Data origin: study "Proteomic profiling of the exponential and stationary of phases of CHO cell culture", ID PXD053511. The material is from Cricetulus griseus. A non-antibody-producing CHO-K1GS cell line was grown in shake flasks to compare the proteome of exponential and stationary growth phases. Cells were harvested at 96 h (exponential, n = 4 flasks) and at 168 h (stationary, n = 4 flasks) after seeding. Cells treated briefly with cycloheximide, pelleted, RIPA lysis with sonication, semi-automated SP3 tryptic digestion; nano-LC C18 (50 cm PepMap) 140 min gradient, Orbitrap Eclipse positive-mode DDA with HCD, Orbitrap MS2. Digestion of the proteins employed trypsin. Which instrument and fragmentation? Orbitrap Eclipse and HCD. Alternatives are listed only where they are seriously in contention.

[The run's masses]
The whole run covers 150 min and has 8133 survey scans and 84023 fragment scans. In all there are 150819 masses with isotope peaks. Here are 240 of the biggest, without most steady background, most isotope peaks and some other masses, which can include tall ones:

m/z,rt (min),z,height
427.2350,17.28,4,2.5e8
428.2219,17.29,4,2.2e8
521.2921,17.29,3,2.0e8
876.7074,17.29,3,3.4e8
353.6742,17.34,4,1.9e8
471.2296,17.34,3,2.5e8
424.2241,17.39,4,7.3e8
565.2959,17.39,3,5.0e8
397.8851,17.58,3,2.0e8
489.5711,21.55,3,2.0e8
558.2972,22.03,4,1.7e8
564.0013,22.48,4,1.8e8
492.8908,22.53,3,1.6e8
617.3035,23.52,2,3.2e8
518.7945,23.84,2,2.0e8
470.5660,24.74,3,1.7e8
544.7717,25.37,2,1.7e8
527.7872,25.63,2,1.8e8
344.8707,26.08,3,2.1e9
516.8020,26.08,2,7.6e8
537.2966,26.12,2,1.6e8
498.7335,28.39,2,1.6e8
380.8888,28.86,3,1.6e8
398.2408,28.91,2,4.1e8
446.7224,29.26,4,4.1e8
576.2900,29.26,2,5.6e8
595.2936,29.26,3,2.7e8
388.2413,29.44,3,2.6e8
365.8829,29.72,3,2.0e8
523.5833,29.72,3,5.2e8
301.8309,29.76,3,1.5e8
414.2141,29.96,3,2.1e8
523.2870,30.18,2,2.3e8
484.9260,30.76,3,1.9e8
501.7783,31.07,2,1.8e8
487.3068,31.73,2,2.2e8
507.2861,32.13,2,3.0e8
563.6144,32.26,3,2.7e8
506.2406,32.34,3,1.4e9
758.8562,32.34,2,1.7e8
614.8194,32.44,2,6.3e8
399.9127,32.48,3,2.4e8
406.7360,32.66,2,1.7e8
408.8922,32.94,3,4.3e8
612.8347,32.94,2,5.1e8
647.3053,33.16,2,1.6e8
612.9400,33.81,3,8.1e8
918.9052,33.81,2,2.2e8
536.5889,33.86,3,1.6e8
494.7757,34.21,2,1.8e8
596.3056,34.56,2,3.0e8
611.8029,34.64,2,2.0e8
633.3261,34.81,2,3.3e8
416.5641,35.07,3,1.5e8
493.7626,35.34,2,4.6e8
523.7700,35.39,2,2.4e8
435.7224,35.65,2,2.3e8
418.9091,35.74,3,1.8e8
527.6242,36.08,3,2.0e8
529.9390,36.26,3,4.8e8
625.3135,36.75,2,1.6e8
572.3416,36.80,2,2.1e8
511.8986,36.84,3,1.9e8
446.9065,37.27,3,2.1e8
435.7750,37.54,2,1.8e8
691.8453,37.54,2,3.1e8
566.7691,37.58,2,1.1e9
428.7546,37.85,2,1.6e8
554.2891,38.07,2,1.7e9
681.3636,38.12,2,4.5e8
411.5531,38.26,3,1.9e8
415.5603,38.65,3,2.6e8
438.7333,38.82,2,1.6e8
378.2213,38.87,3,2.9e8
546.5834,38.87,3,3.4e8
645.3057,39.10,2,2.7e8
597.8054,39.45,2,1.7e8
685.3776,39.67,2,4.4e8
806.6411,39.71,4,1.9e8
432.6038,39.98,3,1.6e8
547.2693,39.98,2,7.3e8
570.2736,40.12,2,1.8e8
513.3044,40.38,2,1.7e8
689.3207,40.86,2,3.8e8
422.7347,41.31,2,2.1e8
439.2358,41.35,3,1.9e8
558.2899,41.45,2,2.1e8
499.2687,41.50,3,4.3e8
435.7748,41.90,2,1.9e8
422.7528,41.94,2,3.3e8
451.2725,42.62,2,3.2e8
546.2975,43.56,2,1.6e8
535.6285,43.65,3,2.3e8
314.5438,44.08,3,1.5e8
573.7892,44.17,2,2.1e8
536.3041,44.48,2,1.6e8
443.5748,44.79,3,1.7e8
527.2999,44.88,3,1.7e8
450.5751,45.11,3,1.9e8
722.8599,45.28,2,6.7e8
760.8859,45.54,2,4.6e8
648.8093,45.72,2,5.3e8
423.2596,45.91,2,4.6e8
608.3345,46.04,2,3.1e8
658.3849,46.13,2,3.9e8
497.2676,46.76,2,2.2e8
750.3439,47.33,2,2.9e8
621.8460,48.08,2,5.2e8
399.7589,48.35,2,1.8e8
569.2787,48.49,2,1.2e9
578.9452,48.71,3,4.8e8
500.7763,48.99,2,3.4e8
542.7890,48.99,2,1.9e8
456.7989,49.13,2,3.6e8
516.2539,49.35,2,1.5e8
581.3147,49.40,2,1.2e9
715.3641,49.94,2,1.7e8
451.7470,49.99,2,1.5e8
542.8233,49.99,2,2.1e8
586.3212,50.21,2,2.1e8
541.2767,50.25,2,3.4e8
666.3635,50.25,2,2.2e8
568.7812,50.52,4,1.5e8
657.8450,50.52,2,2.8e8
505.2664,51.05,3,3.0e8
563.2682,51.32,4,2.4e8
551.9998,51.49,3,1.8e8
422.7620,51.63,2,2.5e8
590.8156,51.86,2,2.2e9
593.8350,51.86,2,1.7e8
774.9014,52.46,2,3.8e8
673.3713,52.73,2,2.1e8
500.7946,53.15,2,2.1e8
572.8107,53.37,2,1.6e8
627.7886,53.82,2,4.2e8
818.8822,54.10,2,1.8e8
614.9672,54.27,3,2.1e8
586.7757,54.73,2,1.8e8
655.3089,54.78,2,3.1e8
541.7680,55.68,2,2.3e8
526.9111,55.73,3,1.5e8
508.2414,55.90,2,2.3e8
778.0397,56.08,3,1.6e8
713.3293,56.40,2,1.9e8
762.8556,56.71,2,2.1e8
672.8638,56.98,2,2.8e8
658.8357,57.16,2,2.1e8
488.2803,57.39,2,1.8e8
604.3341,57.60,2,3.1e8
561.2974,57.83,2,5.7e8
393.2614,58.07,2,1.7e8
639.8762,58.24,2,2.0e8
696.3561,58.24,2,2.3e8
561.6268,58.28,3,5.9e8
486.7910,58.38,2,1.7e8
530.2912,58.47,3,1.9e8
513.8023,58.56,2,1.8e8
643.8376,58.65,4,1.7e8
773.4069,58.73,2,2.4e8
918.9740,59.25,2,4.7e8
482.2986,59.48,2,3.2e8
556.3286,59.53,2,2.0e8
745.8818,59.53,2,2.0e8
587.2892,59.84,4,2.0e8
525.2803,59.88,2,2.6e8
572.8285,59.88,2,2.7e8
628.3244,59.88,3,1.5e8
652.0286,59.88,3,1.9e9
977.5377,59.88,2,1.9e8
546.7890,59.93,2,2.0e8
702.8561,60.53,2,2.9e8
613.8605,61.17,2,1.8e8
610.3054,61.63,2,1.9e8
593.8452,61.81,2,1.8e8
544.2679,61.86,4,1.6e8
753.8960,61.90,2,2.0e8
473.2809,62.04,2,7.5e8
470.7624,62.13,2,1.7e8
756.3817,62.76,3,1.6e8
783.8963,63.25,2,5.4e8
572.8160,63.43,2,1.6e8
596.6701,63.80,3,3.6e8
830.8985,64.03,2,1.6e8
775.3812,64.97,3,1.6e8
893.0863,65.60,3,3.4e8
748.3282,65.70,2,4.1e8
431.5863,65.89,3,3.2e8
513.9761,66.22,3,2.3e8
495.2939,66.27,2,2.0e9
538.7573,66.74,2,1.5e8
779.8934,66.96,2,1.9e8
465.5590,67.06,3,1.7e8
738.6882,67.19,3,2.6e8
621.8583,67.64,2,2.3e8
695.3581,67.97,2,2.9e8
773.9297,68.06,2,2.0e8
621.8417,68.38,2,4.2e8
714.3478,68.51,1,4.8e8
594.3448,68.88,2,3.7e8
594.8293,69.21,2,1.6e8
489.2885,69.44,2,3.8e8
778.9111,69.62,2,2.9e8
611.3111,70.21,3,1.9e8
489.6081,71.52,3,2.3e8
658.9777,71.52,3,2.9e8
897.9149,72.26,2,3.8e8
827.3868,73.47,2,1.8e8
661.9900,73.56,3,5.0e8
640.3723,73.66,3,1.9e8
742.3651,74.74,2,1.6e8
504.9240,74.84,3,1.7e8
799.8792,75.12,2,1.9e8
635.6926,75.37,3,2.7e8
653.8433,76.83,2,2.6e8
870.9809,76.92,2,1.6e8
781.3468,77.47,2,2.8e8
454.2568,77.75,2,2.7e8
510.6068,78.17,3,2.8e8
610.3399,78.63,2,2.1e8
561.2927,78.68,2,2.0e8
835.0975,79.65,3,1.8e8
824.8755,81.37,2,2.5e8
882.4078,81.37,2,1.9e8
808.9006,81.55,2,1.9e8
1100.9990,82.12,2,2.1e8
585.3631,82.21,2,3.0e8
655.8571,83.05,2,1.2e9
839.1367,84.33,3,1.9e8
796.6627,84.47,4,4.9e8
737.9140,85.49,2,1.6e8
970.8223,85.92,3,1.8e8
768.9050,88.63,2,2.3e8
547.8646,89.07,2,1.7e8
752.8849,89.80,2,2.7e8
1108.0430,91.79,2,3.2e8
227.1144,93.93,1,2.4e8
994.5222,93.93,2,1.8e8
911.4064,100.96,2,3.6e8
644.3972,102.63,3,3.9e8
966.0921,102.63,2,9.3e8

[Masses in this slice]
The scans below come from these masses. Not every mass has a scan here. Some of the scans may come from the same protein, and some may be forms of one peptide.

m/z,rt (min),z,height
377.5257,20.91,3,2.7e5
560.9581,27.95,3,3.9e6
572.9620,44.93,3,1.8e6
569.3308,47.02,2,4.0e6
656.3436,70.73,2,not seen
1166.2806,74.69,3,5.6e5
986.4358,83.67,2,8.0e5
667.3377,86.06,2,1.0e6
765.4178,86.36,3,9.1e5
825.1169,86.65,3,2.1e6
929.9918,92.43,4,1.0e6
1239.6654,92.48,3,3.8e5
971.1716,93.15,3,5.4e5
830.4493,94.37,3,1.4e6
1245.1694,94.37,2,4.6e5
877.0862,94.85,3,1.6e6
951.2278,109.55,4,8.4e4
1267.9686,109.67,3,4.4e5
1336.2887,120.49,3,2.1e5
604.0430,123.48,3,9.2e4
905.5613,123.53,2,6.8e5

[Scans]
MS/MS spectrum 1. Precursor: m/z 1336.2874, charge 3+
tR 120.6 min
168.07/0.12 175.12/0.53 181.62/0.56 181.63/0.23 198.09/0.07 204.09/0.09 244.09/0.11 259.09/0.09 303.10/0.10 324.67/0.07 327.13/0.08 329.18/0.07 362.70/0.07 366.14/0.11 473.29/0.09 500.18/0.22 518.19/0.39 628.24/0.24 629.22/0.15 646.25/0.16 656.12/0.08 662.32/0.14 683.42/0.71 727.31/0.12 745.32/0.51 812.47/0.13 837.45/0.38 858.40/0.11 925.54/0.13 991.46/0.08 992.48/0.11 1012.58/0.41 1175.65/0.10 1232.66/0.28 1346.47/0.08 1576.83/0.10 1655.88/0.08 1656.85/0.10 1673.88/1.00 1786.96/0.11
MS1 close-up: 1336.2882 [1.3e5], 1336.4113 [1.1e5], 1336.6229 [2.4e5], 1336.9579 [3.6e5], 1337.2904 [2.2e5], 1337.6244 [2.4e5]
Interpreted peaks: {"175.12": "y1+", "244.09": "int. EN", "259.09": "int. EE", "303.10": "b2+", "329.18": "int. TQV", "473.29": "y4+", "500.18": "b4-H2O+", "518.19": "b4+", "628.24": "b5-H2O+", "629.22": "b5-NH3+", "646.25": "b5+", "683.42": "y6+", "727.31": "b6-H2O+", "745.32": "b6+", "812.47": "y7+", "837.45": "y16++", "858.40": "b7+", "925.54": "y8+", "1012.58": "y9+", "1175.65": "y10+", "1232.66": "y11+", "1576.83": "y15+", "1655.88": "y16-H2O+", "1656.85": "y16-NH3+", "1673.88": "y16+", "1786.96": "y17+"}
Top hit: [+42.0106]-MENTQVIDWDAEEEEETEIPSGSLGYSLEPIGQLR, probability 0.90

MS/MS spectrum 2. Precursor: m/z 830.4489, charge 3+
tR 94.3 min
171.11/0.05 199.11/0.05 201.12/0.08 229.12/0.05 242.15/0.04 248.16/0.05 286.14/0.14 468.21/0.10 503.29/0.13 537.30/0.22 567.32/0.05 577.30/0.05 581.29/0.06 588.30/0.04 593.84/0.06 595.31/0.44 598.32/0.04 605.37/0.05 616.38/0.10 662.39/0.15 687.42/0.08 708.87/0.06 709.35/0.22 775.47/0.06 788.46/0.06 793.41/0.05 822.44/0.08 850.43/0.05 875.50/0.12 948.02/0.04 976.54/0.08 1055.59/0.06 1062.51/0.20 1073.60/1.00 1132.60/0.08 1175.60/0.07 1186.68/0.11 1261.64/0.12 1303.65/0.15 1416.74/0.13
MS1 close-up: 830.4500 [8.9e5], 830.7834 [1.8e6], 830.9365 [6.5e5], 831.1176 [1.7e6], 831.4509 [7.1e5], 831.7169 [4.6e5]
Interpreted peaks: {"171.11": "a2+", "199.11": "b2+", "242.15": "int. LQ", "468.21": "int. PTGPD", "503.29": "y5+", "537.30": "y11++", "567.32": "a6+", "577.30": "b6-H2O+", "581.29": "int. PTGPDL", "593.84": "y12++", "595.31": "b6+", "616.38": "y6+", "687.42": "y7+", "788.46": "y8+", "793.41": "b8+", "822.44": "a9+", "850.43": "b9+", "875.50": "y9+", "948.02": "y19++", "976.54": "y10+", "1055.59": "y11-H2O+", "1062.51": "b11+", "1073.60": "y11+", "1175.60": "b12+", "1186.68": "y12+", "1303.65": "b13+", "1416.74": "b14+"}
Top hit: TPEPAVPTGPDLQLPTSTALGTLGR, probability 0.98
Probably co-isolated: DLGLEDNQLGPFLTK [z=2] - b2+ 229.12, y2+ 248.16, b3+ 286.14, y5+ 605.37, y6+ 662.39, y7+ 775.47, y10+ 1132.60, y11+ 1261.64

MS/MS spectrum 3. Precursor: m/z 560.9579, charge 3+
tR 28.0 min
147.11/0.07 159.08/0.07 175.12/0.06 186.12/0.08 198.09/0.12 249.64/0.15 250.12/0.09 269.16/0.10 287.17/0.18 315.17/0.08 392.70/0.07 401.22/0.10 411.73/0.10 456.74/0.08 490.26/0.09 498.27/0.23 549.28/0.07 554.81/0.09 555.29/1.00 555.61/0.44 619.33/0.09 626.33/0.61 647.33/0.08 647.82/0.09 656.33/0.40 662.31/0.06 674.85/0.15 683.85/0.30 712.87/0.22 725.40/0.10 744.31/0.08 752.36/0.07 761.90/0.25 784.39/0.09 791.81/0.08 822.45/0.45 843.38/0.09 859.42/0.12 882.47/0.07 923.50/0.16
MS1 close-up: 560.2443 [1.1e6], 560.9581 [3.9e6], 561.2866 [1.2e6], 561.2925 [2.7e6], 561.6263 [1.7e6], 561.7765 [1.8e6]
Interpreted peaks: {"159.08": "b2+", "175.12": "y1+", "186.12": "int. GK", "198.09": "b3-H2O+", "249.64": "y4++", "287.17": "a4+", "315.17": "b4+", "401.22": "y3+", "411.73": "y8++", "498.27": "y4+", "554.81": "y11++", "555.29": "y5+", "619.33": "y12++", "626.33": "y6+", "674.85": "y13-H2O++", "683.85": "y13++", "725.40": "y7+", "761.90": "y15++", "822.45": "y8+", "859.42": "b9+", "923.50": "y9+"}
Top hit: GTGVEEGKTPVAGPPER, probability 0.99

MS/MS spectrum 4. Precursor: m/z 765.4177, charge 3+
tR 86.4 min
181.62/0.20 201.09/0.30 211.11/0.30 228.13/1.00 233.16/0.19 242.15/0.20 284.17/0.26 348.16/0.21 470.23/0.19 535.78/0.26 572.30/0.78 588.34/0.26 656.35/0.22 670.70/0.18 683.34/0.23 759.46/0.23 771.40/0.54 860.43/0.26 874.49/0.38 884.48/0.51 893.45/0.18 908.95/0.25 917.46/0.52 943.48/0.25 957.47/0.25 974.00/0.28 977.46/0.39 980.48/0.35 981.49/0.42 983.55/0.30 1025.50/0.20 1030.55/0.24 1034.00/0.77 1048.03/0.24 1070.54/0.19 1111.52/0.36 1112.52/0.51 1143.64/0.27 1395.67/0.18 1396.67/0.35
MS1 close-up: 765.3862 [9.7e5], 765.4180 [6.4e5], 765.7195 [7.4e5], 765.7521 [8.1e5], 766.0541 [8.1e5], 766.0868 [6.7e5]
Interpreted peaks: {"242.15": "b2+", "572.30": "y5+", "683.34": "y6-NH3+", "771.40": "y7+", "884.48": "y8+", "957.47": "b10+", "983.55": "y9+"}
Top hit: QLEANGVTSGIQLVLAQPAEQK, probability 0.90
Probably co-isolated: VQLGGSDQLGNIMSGYEFIHK [z=3] - b2+ 228.13, y2+ 284.17, y7+ 893.45, y8+ 980.48, y9+ 1111.52, y12+ 1395.67

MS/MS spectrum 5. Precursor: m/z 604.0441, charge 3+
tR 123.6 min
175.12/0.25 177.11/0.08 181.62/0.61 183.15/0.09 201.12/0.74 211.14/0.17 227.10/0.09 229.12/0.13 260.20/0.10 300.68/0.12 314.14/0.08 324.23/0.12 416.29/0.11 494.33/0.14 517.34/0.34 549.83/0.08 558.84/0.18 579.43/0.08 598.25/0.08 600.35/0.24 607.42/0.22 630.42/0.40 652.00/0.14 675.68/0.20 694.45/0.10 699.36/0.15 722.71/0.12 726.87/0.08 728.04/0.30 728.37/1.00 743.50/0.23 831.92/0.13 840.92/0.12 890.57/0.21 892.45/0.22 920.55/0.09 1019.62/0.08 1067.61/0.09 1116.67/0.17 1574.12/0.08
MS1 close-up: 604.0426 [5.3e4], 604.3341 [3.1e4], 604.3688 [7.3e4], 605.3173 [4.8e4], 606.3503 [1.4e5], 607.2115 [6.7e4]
Interpreted peaks: {"260.20": "y2+", "314.14": "int. SPE", "324.23": "int. LPL", "416.29": "y4+", "494.33": "b5+", "517.34": "y5+", "549.83": "y10-H2O++", "558.84": "y10++", "579.43": "a6+", "607.42": "b6+", "630.42": "y6+", "694.45": "b7+", "743.50": "y7+", "890.57": "y8+", "920.55": "b9+", "1019.62": "y9+", "1067.61": "b10+", "1116.67": "y10+"}
Top hit: LGLPLLSPEFLLTGVLK, probability 0.99

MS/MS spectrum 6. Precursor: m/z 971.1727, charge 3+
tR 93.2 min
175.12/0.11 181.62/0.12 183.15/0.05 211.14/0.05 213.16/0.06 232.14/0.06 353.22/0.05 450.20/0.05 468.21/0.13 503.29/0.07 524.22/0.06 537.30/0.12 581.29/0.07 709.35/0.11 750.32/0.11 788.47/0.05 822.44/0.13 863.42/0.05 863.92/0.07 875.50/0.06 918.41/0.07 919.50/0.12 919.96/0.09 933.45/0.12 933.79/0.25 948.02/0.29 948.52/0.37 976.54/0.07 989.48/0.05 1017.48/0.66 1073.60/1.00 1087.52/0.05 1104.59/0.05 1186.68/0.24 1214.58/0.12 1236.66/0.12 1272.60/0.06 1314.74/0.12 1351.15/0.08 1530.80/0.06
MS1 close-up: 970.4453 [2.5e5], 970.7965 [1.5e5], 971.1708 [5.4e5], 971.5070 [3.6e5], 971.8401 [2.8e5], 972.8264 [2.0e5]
Relative to scan 2, the neutral mass is about 422.17 Da heavier. The peaks in common include that scan's y5+, y8+, y9+, y10+, y11+, y11++, y12+ and y19++. Shifted by that mass: scan 2's b6+ to 1017.48 (b9+ here), b9+ to 1272.60 (b12+ here).
Interpreted peaks: {"175.12": "y1+", "183.15": "int. LP-CO", "211.14": "int. LP", "232.14": "y2+", "468.21": "int. PTGPD", "503.29": "y5+", "524.22": "b4+", "537.30": "y11++", "581.29": "int. PTGPDL", "750.32": "b6+", "788.47": "y8+", "863.42": "b16++", "863.92": "b16++ isotope", "875.50": "y9+", "918.41": "b8+", "919.50": "b9-H3PO4+", "919.96": "b17++", "948.02": "y19++", "948.52": "y19++ isotope", "976.54": "y10+", "989.48": "a9+", "1017.48": "b9+", "1073.60": "y11+", "1186.68": "y12+", "1272.60": "b12+", "1314.74": "y13+"}
Top hit: SVRT[+79.9663]PEPAVPTGPDLQLPTSTALGTLGR, probability 0.55; else S[+79.9663]VRTPEPAVPTGPDLQLPTSTALGTLGR, probability 0.40

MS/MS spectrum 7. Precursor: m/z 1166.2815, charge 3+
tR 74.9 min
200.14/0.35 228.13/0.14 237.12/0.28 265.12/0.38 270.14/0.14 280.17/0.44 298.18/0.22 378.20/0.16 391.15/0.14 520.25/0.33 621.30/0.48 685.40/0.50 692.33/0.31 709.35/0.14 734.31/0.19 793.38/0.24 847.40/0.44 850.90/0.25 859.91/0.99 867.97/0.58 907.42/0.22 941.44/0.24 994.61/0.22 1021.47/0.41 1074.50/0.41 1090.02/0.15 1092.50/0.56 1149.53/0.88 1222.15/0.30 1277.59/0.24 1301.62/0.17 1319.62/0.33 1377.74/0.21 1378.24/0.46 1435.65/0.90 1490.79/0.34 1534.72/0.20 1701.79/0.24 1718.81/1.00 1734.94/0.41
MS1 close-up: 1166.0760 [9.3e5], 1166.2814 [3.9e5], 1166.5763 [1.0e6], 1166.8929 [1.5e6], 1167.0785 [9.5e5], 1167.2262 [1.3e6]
Interpreted peaks: {"270.14": "b3-H2O+", "685.40": "y6+", "867.97": "y16++", "994.61": "y9+", "1222.15": "y23++", "1377.74": "y26++", "1378.24": "y26++ isotope", "1490.79": "y28++", "1734.94": "y16+"}
Top hit: SSIQTPEPLTPTGPDLQPPTSTEQPVIPKPTSR, probability 0.60; else none of these, probability 0.40
Probably co-isolated: NIPGFSSSGNISSAPVTYPSVGTQGANNTATGSNSR [z=3] - b2+ 228.13, y5+ 520.25, y6+ 621.30, y7+ 692.33, y8+ 793.38, b9+ 847.40, y9+ 907.42, y10+ 1021.47, y11+ 1092.50, y12+ 1149.53, y13+ 1277.59, b14+ 1319.62, y15+ 1435.65, y16+ 1534.72, y18+ 1718.81

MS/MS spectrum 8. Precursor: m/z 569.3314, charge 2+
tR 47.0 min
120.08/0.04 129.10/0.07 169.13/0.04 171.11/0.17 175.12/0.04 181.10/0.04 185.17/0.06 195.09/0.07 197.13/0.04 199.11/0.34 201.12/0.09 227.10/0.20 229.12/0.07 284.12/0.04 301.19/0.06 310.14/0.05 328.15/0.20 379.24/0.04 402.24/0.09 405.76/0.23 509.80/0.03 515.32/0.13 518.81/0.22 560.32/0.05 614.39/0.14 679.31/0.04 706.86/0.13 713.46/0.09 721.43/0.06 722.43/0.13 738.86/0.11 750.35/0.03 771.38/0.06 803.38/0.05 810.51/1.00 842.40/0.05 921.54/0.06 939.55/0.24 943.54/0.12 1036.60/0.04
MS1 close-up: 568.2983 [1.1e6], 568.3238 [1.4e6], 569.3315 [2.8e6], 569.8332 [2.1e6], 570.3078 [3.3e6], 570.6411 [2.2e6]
Interpreted peaks: {"129.10": "y1-H2O+", "169.13": "int. PV-CO", "171.11": "a2+", "181.10": "b2-H2O+", "197.13": "int. PV", "199.11": "b2+", "227.10": "int. PE", "301.19": "y3+", "310.14": "b3-H2O+", "328.15": "b3+", "402.24": "y4+", "405.76": "y8++", "509.80": "y10-H2O++", "515.32": "y5+", "518.81": "y10++", "560.32": "p-H2O++", "614.39": "y6+", "713.46": "y7+", "810.51": "y8+", "921.54": "y9-H2O+", "939.55": "y9+", "1036.60": "y10+"}
Top hit: TPEPVVLTGPK, probability 0.99

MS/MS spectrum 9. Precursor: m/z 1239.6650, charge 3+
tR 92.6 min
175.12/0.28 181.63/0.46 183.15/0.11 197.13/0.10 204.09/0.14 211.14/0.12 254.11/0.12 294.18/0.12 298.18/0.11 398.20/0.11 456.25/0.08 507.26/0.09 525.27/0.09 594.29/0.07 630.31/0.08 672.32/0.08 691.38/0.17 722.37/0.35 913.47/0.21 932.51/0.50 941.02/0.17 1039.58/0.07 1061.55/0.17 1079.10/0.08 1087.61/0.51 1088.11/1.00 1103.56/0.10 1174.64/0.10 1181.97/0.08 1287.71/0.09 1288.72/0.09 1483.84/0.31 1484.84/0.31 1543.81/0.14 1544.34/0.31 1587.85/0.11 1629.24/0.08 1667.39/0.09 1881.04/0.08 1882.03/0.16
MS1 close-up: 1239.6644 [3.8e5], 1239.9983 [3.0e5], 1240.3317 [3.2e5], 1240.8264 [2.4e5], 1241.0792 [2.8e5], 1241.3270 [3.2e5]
Interpreted peaks: {"175.12": "y1+", "183.15": "int. PL-CO", "197.13": "int. PV", "211.14": "int. PL", "254.11": "b3-H2O+", "294.18": "int. PPV", "298.18": "int. SPL", "398.20": "int. PTAQ", "456.25": "int. PLSAS", "525.27": "b6-H2O+", "630.31": "b7+", "722.37": "y6+", "913.47": "b10+", "932.51": "y8+", "941.02": "y17++", "1061.55": "y9+", "1079.10": "y20-NH3++", "1087.61": "y20++", "1088.11": "y20++ isotope", "1174.64": "y10+", "1287.71": "y11+", "1288.72": "y11+ isotope", "1483.84": "y13+", "1484.84": "y13+ isotope", "1881.04": "y17+", "1882.03": "y17+ isotope"}
Top hit: SSPLSASPVSATSELQPPVPTAQPVLLEPIPQANHR with an M+1 precursor, probability 0.85; else none of these, probability 0.15

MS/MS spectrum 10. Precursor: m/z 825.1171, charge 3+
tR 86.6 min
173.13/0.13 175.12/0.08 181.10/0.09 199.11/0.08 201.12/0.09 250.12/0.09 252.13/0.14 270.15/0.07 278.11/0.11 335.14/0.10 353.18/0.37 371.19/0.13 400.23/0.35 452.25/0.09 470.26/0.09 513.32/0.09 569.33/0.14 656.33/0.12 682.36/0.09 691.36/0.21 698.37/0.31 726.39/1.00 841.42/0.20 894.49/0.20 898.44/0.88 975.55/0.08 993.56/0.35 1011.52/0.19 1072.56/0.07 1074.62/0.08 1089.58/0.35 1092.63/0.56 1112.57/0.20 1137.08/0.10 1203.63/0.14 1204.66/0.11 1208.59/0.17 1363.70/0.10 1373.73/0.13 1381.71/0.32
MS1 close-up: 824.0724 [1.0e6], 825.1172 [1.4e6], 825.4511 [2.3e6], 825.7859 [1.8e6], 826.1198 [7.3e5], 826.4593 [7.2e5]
Interpreted peaks: {"175.12": "y1+", "181.10": "int. PT-H2O", "199.11": "int. PT", "252.13": "int. PAT-H2O", "270.15": "int. PAT", "371.19": "int. PTAT", "400.23": "y3+", "452.25": "b5-H2O+", "470.26": "b5+", "569.33": "b6+", "682.36": "y13-H2O++", "691.36": "y13++", "698.37": "b7+", "726.39": "y6+", "841.42": "y7+", "894.49": "b9+", "898.44": "y8+", "975.55": "b10-H2O+", "993.56": "b10+", "1011.52": "y9+", "1074.62": "b11-H2O+", "1092.63": "b11+", "1112.57": "y10+", "1363.70": "y13-H2O+", "1381.71": "y13+"}
Top hit: SPATLVEPVVVPTATLGDPTQPQR, probability 0.99
Probably co-isolated: NYGLNPEEDIVFIK [z=2] - b2+ 278.11, b3+ 335.14, y9+ 1089.58, y10+ 1203.63, y12+ 1373.73

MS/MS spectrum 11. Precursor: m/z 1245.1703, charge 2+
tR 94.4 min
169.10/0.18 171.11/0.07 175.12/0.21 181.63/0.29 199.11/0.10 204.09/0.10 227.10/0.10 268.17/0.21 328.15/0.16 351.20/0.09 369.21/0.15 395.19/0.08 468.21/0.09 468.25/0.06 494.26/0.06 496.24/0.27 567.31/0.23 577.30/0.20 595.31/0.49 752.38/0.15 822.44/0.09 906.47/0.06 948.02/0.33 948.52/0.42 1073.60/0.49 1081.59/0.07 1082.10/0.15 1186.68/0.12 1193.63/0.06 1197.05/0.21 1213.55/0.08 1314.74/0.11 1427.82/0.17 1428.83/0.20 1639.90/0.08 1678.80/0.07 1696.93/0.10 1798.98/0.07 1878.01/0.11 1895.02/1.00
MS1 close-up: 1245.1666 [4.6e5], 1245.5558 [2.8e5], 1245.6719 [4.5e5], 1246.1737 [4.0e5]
The same neutral mass as scan 2, at another charge and at about the same time. Recurring here: scan 2's b2+, b6+, y11+, y12+ and y19++.
Interpreted peaks: {"169.10": "int. PA", "171.11": "a2+", "175.12": "y1+", "199.11": "b2+", "227.10": "int. PE", "268.17": "int. PAV", "328.15": "b3+", "369.21": "int. AVPT", "395.19": "int. PEPA", "468.21": "int. PTGPD", "468.25": "a5+", "494.26": "int. PEPAV", "496.24": "b5+", "567.31": "a6+", "577.30": "b6-H2O+", "595.31": "b6+", "948.02": "y19++", "948.52": "y19++ isotope", "1073.60": "y11+", "1081.59": "y22++", "1082.10": "y22++ isotope", "1186.68": "y12+", "1314.74": "y13+", "1427.82": "y14+", "1428.83": "y14+ isotope", "1639.90": "y16+", "1696.93": "y17+", "1878.01": "y19-NH3+", "1895.02": "y19+"}
Top hit: TPEPAVPTGPDLQLPTSTALGTLGR, probability 0.90

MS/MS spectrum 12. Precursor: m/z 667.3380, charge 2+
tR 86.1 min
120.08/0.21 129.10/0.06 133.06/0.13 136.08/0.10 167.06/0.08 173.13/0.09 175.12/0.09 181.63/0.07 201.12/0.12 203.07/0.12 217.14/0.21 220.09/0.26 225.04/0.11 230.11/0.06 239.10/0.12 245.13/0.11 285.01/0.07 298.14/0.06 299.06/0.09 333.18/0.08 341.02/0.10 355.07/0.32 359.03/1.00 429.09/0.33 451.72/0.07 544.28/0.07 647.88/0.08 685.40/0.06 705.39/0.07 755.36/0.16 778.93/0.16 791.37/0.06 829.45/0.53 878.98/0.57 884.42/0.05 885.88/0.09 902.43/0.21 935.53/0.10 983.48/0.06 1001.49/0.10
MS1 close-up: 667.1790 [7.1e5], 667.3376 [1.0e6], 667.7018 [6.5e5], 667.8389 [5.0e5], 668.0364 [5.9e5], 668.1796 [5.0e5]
Interpreted peaks: {"120.08": "imm. F", "133.06": "y1+", "203.07": "y2-NH3+", "220.09": "y2+", "230.11": "a2+", "298.14": "int. PEA", "333.18": "y3+", "544.28": "int. PEAFV", "755.36": "b7+", "884.42": "b8-H2O+", "902.43": "b8+", "983.48": "b9-H2O+", "1001.49": "b9+"}
Top hit: QEVTPEAFVLSN, probability 0.90

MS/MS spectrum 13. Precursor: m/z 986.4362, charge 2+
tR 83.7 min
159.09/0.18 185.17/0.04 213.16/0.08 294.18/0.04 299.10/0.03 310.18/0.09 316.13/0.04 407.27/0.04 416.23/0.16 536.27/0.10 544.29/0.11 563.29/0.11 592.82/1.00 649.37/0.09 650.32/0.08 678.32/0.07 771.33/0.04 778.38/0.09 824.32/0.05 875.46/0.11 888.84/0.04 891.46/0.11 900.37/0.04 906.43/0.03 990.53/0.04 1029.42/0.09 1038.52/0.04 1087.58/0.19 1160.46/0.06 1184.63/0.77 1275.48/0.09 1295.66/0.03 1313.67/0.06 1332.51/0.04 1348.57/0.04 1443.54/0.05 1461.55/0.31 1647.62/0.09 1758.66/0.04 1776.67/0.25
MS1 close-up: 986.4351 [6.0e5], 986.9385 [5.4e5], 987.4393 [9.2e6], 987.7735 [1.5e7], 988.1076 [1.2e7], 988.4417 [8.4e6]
Interpreted peaks: {"185.17": "a2+", "213.16": "b2+", "416.23": "y4+", "563.29": "y5+", "678.32": "y6+", "906.43": "y8+", "1348.57": "y12-H3PO4+"}
Top hit: VLLAEDS[+79.9663]EEEVDFPSGR, probability 0.85; else none of these, probability 0.15

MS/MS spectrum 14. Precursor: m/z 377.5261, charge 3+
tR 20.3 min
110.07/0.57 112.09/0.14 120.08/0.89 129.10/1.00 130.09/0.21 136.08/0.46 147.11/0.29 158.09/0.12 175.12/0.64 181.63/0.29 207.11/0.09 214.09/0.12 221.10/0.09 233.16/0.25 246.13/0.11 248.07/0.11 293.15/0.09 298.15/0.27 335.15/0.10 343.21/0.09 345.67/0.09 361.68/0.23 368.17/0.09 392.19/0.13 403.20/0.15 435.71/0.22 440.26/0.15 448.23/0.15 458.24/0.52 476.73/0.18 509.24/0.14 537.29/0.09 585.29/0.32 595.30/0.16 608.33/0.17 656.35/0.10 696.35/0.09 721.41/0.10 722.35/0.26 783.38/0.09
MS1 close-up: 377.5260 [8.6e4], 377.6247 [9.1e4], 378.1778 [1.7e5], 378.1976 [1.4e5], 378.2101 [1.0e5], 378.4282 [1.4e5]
Interpreted peaks: {"110.07": "imm. H", "112.09": "imm. R-NH3", "120.08": "imm. F", "158.09": "y1-NH3+", "175.12": "y1+", "233.16": "a2+", "298.15": "y5++", "392.19": "y7++", "435.71": "y8++", "458.24": "y4+", "509.24": "y9++", "595.30": "y5+", "696.35": "y6+", "783.38": "y7+"}
Top hit: LFSSTHGPER, probability 0.99

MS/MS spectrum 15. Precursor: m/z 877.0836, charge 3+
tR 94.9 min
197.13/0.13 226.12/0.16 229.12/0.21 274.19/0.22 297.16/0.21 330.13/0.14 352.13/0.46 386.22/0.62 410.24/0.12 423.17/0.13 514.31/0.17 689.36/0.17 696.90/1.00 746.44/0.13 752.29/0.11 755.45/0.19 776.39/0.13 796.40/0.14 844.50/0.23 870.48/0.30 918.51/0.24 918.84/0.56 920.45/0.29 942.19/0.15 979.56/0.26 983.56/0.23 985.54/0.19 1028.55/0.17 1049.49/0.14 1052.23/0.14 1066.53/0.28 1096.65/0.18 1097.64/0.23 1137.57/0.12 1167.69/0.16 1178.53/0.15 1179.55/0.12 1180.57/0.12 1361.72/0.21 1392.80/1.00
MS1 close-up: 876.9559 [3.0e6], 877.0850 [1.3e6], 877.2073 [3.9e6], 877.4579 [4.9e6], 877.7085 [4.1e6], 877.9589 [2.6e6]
Interpreted peaks: {"229.12": "b2+", "274.19": "y2+", "689.36": "y7+", "776.39": "y8+", "920.45": "y10+", "1049.49": "y11+", "1178.53": "y12+"}
Top hit: EVLPPEEAWETAVEEGSSSAAADVR, probability 0.90

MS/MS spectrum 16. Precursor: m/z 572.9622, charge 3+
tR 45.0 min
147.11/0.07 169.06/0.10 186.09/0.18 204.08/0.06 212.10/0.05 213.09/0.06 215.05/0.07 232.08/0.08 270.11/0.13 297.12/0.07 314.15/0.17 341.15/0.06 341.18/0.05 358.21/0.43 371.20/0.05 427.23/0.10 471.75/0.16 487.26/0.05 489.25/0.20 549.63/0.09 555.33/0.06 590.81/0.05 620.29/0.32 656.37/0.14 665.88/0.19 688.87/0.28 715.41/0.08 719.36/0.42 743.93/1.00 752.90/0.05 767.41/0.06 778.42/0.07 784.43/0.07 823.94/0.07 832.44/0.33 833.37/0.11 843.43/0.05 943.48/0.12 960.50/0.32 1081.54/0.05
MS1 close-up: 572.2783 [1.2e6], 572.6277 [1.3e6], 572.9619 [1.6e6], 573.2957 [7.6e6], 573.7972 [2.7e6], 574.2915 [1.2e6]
Interpreted peaks: {"213.09": "b2+", "270.11": "b3+", "341.15": "b4+", "487.26": "y5+", "590.81": "y11++", "688.87": "y13++", "752.90": "y15++", "843.43": "y8+", "1081.54": "y10+"}
Top hit: DPGAPVVTHLQDSPAGR, probability 0.90
Probably co-isolated: GQQLVMMPNK [z=2] - y1+ 147.11, b2+ 186.09, b3+ 314.15, y3+ 358.21, b4+ 427.23, y4+ 489.25, y5+ 620.29, y6+ 719.36, y7+ 832.44, y8+ 960.50

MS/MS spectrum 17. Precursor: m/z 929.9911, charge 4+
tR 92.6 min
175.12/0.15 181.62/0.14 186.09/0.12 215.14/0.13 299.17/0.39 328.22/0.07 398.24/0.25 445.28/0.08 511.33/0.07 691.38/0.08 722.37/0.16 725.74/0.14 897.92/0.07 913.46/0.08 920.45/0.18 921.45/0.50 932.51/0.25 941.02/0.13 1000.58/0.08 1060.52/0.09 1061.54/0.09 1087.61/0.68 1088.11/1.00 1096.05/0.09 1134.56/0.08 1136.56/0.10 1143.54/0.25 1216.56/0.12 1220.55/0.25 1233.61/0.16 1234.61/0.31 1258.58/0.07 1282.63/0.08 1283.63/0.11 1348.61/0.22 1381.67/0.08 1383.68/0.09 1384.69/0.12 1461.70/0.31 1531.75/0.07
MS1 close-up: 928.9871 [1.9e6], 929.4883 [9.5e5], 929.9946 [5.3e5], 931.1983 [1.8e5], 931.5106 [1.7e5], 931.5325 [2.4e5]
Interpreted peaks: {"175.12": "y1+", "722.37": "y6+", "913.46": "b10+", "932.51": "y8+", "941.02": "y17++", "1061.54": "y9+", "1087.61": "y20++", "1088.11": "y20++ isotope"}
Top hit: SSPLSASPVSATSELQ[+0.9840]PPVPTAQPVLLEPIPQANHR, probability 0.35; else SSPLSASPVSATSELQPPVPTAQPVLLEPIPQANHR with an M+1 precursor, probability 0.25; else none of these, probability 0.40

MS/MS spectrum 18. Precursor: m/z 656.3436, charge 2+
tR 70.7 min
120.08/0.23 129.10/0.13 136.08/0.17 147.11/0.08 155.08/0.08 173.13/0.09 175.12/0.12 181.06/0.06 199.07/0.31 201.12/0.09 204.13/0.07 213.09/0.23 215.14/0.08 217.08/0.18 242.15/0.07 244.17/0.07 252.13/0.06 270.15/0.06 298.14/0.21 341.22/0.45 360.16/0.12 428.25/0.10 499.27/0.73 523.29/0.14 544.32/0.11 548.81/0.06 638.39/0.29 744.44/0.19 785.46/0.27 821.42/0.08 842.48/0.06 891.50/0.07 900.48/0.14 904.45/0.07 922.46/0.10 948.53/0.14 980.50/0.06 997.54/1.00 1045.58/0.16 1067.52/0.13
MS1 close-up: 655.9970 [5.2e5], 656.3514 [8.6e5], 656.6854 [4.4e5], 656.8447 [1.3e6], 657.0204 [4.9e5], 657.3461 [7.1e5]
Interpreted peaks: nothing assigned
Top hit: not identified
Some peaks fit a peptide that may have been co-isolated: ESVPDFPLSPPK [z=2] - y1+ 147.11, b2+ 217.08, y2+ 244.17, y3+ 341.22, y4+ 428.25, y6+ 638.39, y7+ 785.46, y8+ 900.48, y9+ 997.54

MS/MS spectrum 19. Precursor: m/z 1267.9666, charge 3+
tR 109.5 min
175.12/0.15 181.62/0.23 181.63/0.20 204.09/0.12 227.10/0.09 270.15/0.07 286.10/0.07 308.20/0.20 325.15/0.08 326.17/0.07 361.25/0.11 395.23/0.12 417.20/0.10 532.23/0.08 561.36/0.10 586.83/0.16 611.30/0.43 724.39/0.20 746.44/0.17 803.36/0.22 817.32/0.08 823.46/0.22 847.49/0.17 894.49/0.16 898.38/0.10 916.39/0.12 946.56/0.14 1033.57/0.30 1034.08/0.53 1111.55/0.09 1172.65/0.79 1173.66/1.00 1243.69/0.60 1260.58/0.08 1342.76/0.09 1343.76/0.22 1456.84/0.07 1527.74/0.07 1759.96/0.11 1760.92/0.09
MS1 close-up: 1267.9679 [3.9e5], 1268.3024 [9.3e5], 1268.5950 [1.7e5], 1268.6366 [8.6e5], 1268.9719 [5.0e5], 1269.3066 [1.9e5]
Interpreted peaks: {"270.15": "b3-H2O+", "308.20": "int. PPI", "326.17": "int. PEV", "361.25": "y3+", "395.23": "int. PPIS", "417.20": "b4+", "532.23": "b5+", "561.36": "y5+", "586.83": "y11++", "611.30": "int. PPISTD", "746.44": "y7+", "817.32": "b8-H2O+", "847.49": "y8+", "916.39": "b9-H2O+", "946.56": "y9+", "1033.57": "y20++", "1034.08": "y20++ isotope", "1172.65": "y11+", "1173.66": "y11+ isotope", "1243.69": "y12+", "1342.76": "y13+"}
Top hit: SSIEDSESVGPVASDFEPPISTDLVAPEVTGQSITLK, probability 0.90

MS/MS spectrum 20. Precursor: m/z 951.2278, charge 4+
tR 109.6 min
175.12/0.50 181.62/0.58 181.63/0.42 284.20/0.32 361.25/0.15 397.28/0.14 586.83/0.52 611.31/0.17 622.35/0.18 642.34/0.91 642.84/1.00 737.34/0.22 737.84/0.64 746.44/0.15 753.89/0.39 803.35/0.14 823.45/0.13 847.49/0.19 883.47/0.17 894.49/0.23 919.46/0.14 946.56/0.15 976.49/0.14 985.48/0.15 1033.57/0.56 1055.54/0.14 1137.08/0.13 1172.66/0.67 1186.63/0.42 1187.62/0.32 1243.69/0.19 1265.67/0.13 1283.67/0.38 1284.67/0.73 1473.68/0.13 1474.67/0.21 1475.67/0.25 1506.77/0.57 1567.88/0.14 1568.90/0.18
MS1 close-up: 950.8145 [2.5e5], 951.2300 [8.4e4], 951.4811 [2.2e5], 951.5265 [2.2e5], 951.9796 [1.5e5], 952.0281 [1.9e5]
The same neutral mass as scan 19, at another charge and at about the same time. The peaks in common include that scan's y3+, y7+, y8+, y9+, y11+, y11++, y12+ and y20++.
Interpreted peaks: {"284.20": "int. LVA", "361.25": "y3+", "586.83": "y11++", "611.31": "int. PPISTD", "622.35": "y12++", "746.44": "y7+", "847.49": "y8+", "946.56": "y9+", "1033.57": "y20++", "1172.66": "y11+", "1243.69": "y12+"}
Top hit: SSIEDSESVGPVASDFEPPISTDLVAPEVTGQSITLK, probability 0.60; else none of these, probability 0.40

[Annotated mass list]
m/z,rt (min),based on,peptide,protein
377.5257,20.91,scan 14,LFSSTHGPER,Mediator of DNA damage checkpoint protein 1 (A0A061ILQ8)
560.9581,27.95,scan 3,GTGVEEGKTPVAGPPER,Mediator of DNA damage checkpoint protein 1 (A0A061ILQ8)
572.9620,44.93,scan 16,DPGAPVVTHLQDSPAGR,Mediator of DNA damage checkpoint protein 1 (A0A061ILQ8)
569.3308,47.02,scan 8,TPEPVVLTGPK,Mediator of DNA damage checkpoint protein 1 (A0A061ILQ8)
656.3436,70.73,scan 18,not assigned,-
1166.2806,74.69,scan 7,SSIQTPEPLTPTGPDLQPPTSTEQPVIPKPTSR (uncertain),"Mediator of DNA damage checkpoint protein 1 (A0A061ILQ8), if the peptide is right"
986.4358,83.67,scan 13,VLLAEDS[+79.9663]EEEVDFPSGR,Mediator of DNA damage checkpoint protein 1 (A0A061ILQ8)
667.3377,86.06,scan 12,QEVTPEAFVLSN,Mediator of DNA damage checkpoint protein 1 (A0A061ILQ8)
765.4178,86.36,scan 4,QLEANGVTSGIQLVLAQPAEQK,Mediator of DNA damage checkpoint protein 1 (A0A061ILQ8)
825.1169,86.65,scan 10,SPATLVEPVVVPTATLGDPTQPQR,Mediator of DNA damage checkpoint protein 1 (A0A061ILQ8)
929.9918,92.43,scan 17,SSPLSASPVSATSELQ[+0.9840]PPVPTAQPVLLEPIPQANHR (only a guess),"Mediator of DNA damage checkpoint protein 1 (A0A061ILQ8), if the peptide is right"
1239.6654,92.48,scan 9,SSPLSASPVSATSELQPPVPTAQPVLLEPIPQANHR with an M+1 precursor,Mediator of DNA damage checkpoint protein 1 (A0A061ILQ8)
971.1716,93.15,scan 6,SVRT[+79.9663]PEPAVPTGPDLQLPTSTALGTLGR (site uncertain),Mediator of DNA damage checkpoint protein 1 (A0A061ILQ8)
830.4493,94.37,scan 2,TPEPAVPTGPDLQLPTSTALGTLGR,Mediator of DNA damage checkpoint protein 1 (A0A061ILQ8)
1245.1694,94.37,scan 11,TPEPAVPTGPDLQLPTSTALGTLGR,Mediator of DNA damage checkpoint protein 1 (A0A061ILQ8)
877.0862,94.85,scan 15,EVLPPEEAWETAVEEGSSSAAADVR,Mediator of DNA damage checkpoint protein 1 (A0A061ILQ8)
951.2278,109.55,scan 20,SSIEDSESVGPVASDFEPPISTDLVAPEVTGQSITLK (uncertain),"Mediator of DNA damage checkpoint protein 1 (A0A061ILQ8), if the peptide is right"
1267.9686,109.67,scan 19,SSIEDSESVGPVASDFEPPISTDLVAPEVTGQSITLK,Mediator of DNA damage checkpoint protein 1 (A0A061ILQ8)
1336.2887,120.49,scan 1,[+42.0106]-MENTQVIDWDAEEEEETEIPSGSLGYSLEPIGQLR,Mediator of DNA damage checkpoint protein 1 (A0A061ILQ8)
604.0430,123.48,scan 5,LGLPLLSPEFLLTGVLK,Mediator of DNA damage checkpoint protein 1 (A0A061ILQ8)
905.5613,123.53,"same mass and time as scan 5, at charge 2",LGLPLLSPEFLLTGVLK,Mediator of DNA damage checkpoint protein 1 (A0A061ILQ8)

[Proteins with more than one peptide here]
- Scans 1, 2, 3, 4, 5, 6, 8, 9, 10, 11, 12, 13, 14, 15, 16 and 19: 15 peptides of Mediator of DNA damage checkpoint protein 1 (H671_1g3329, A0A061ILQ8). These scans cover residues 27-71, 188-204, 275-296, 369-402, 537-561, 594-617, 937-947, 1056-1083, 1087-1159 and 1488-1516 of its 1516 residues. Scans 7, 17 and 20 may belong here too.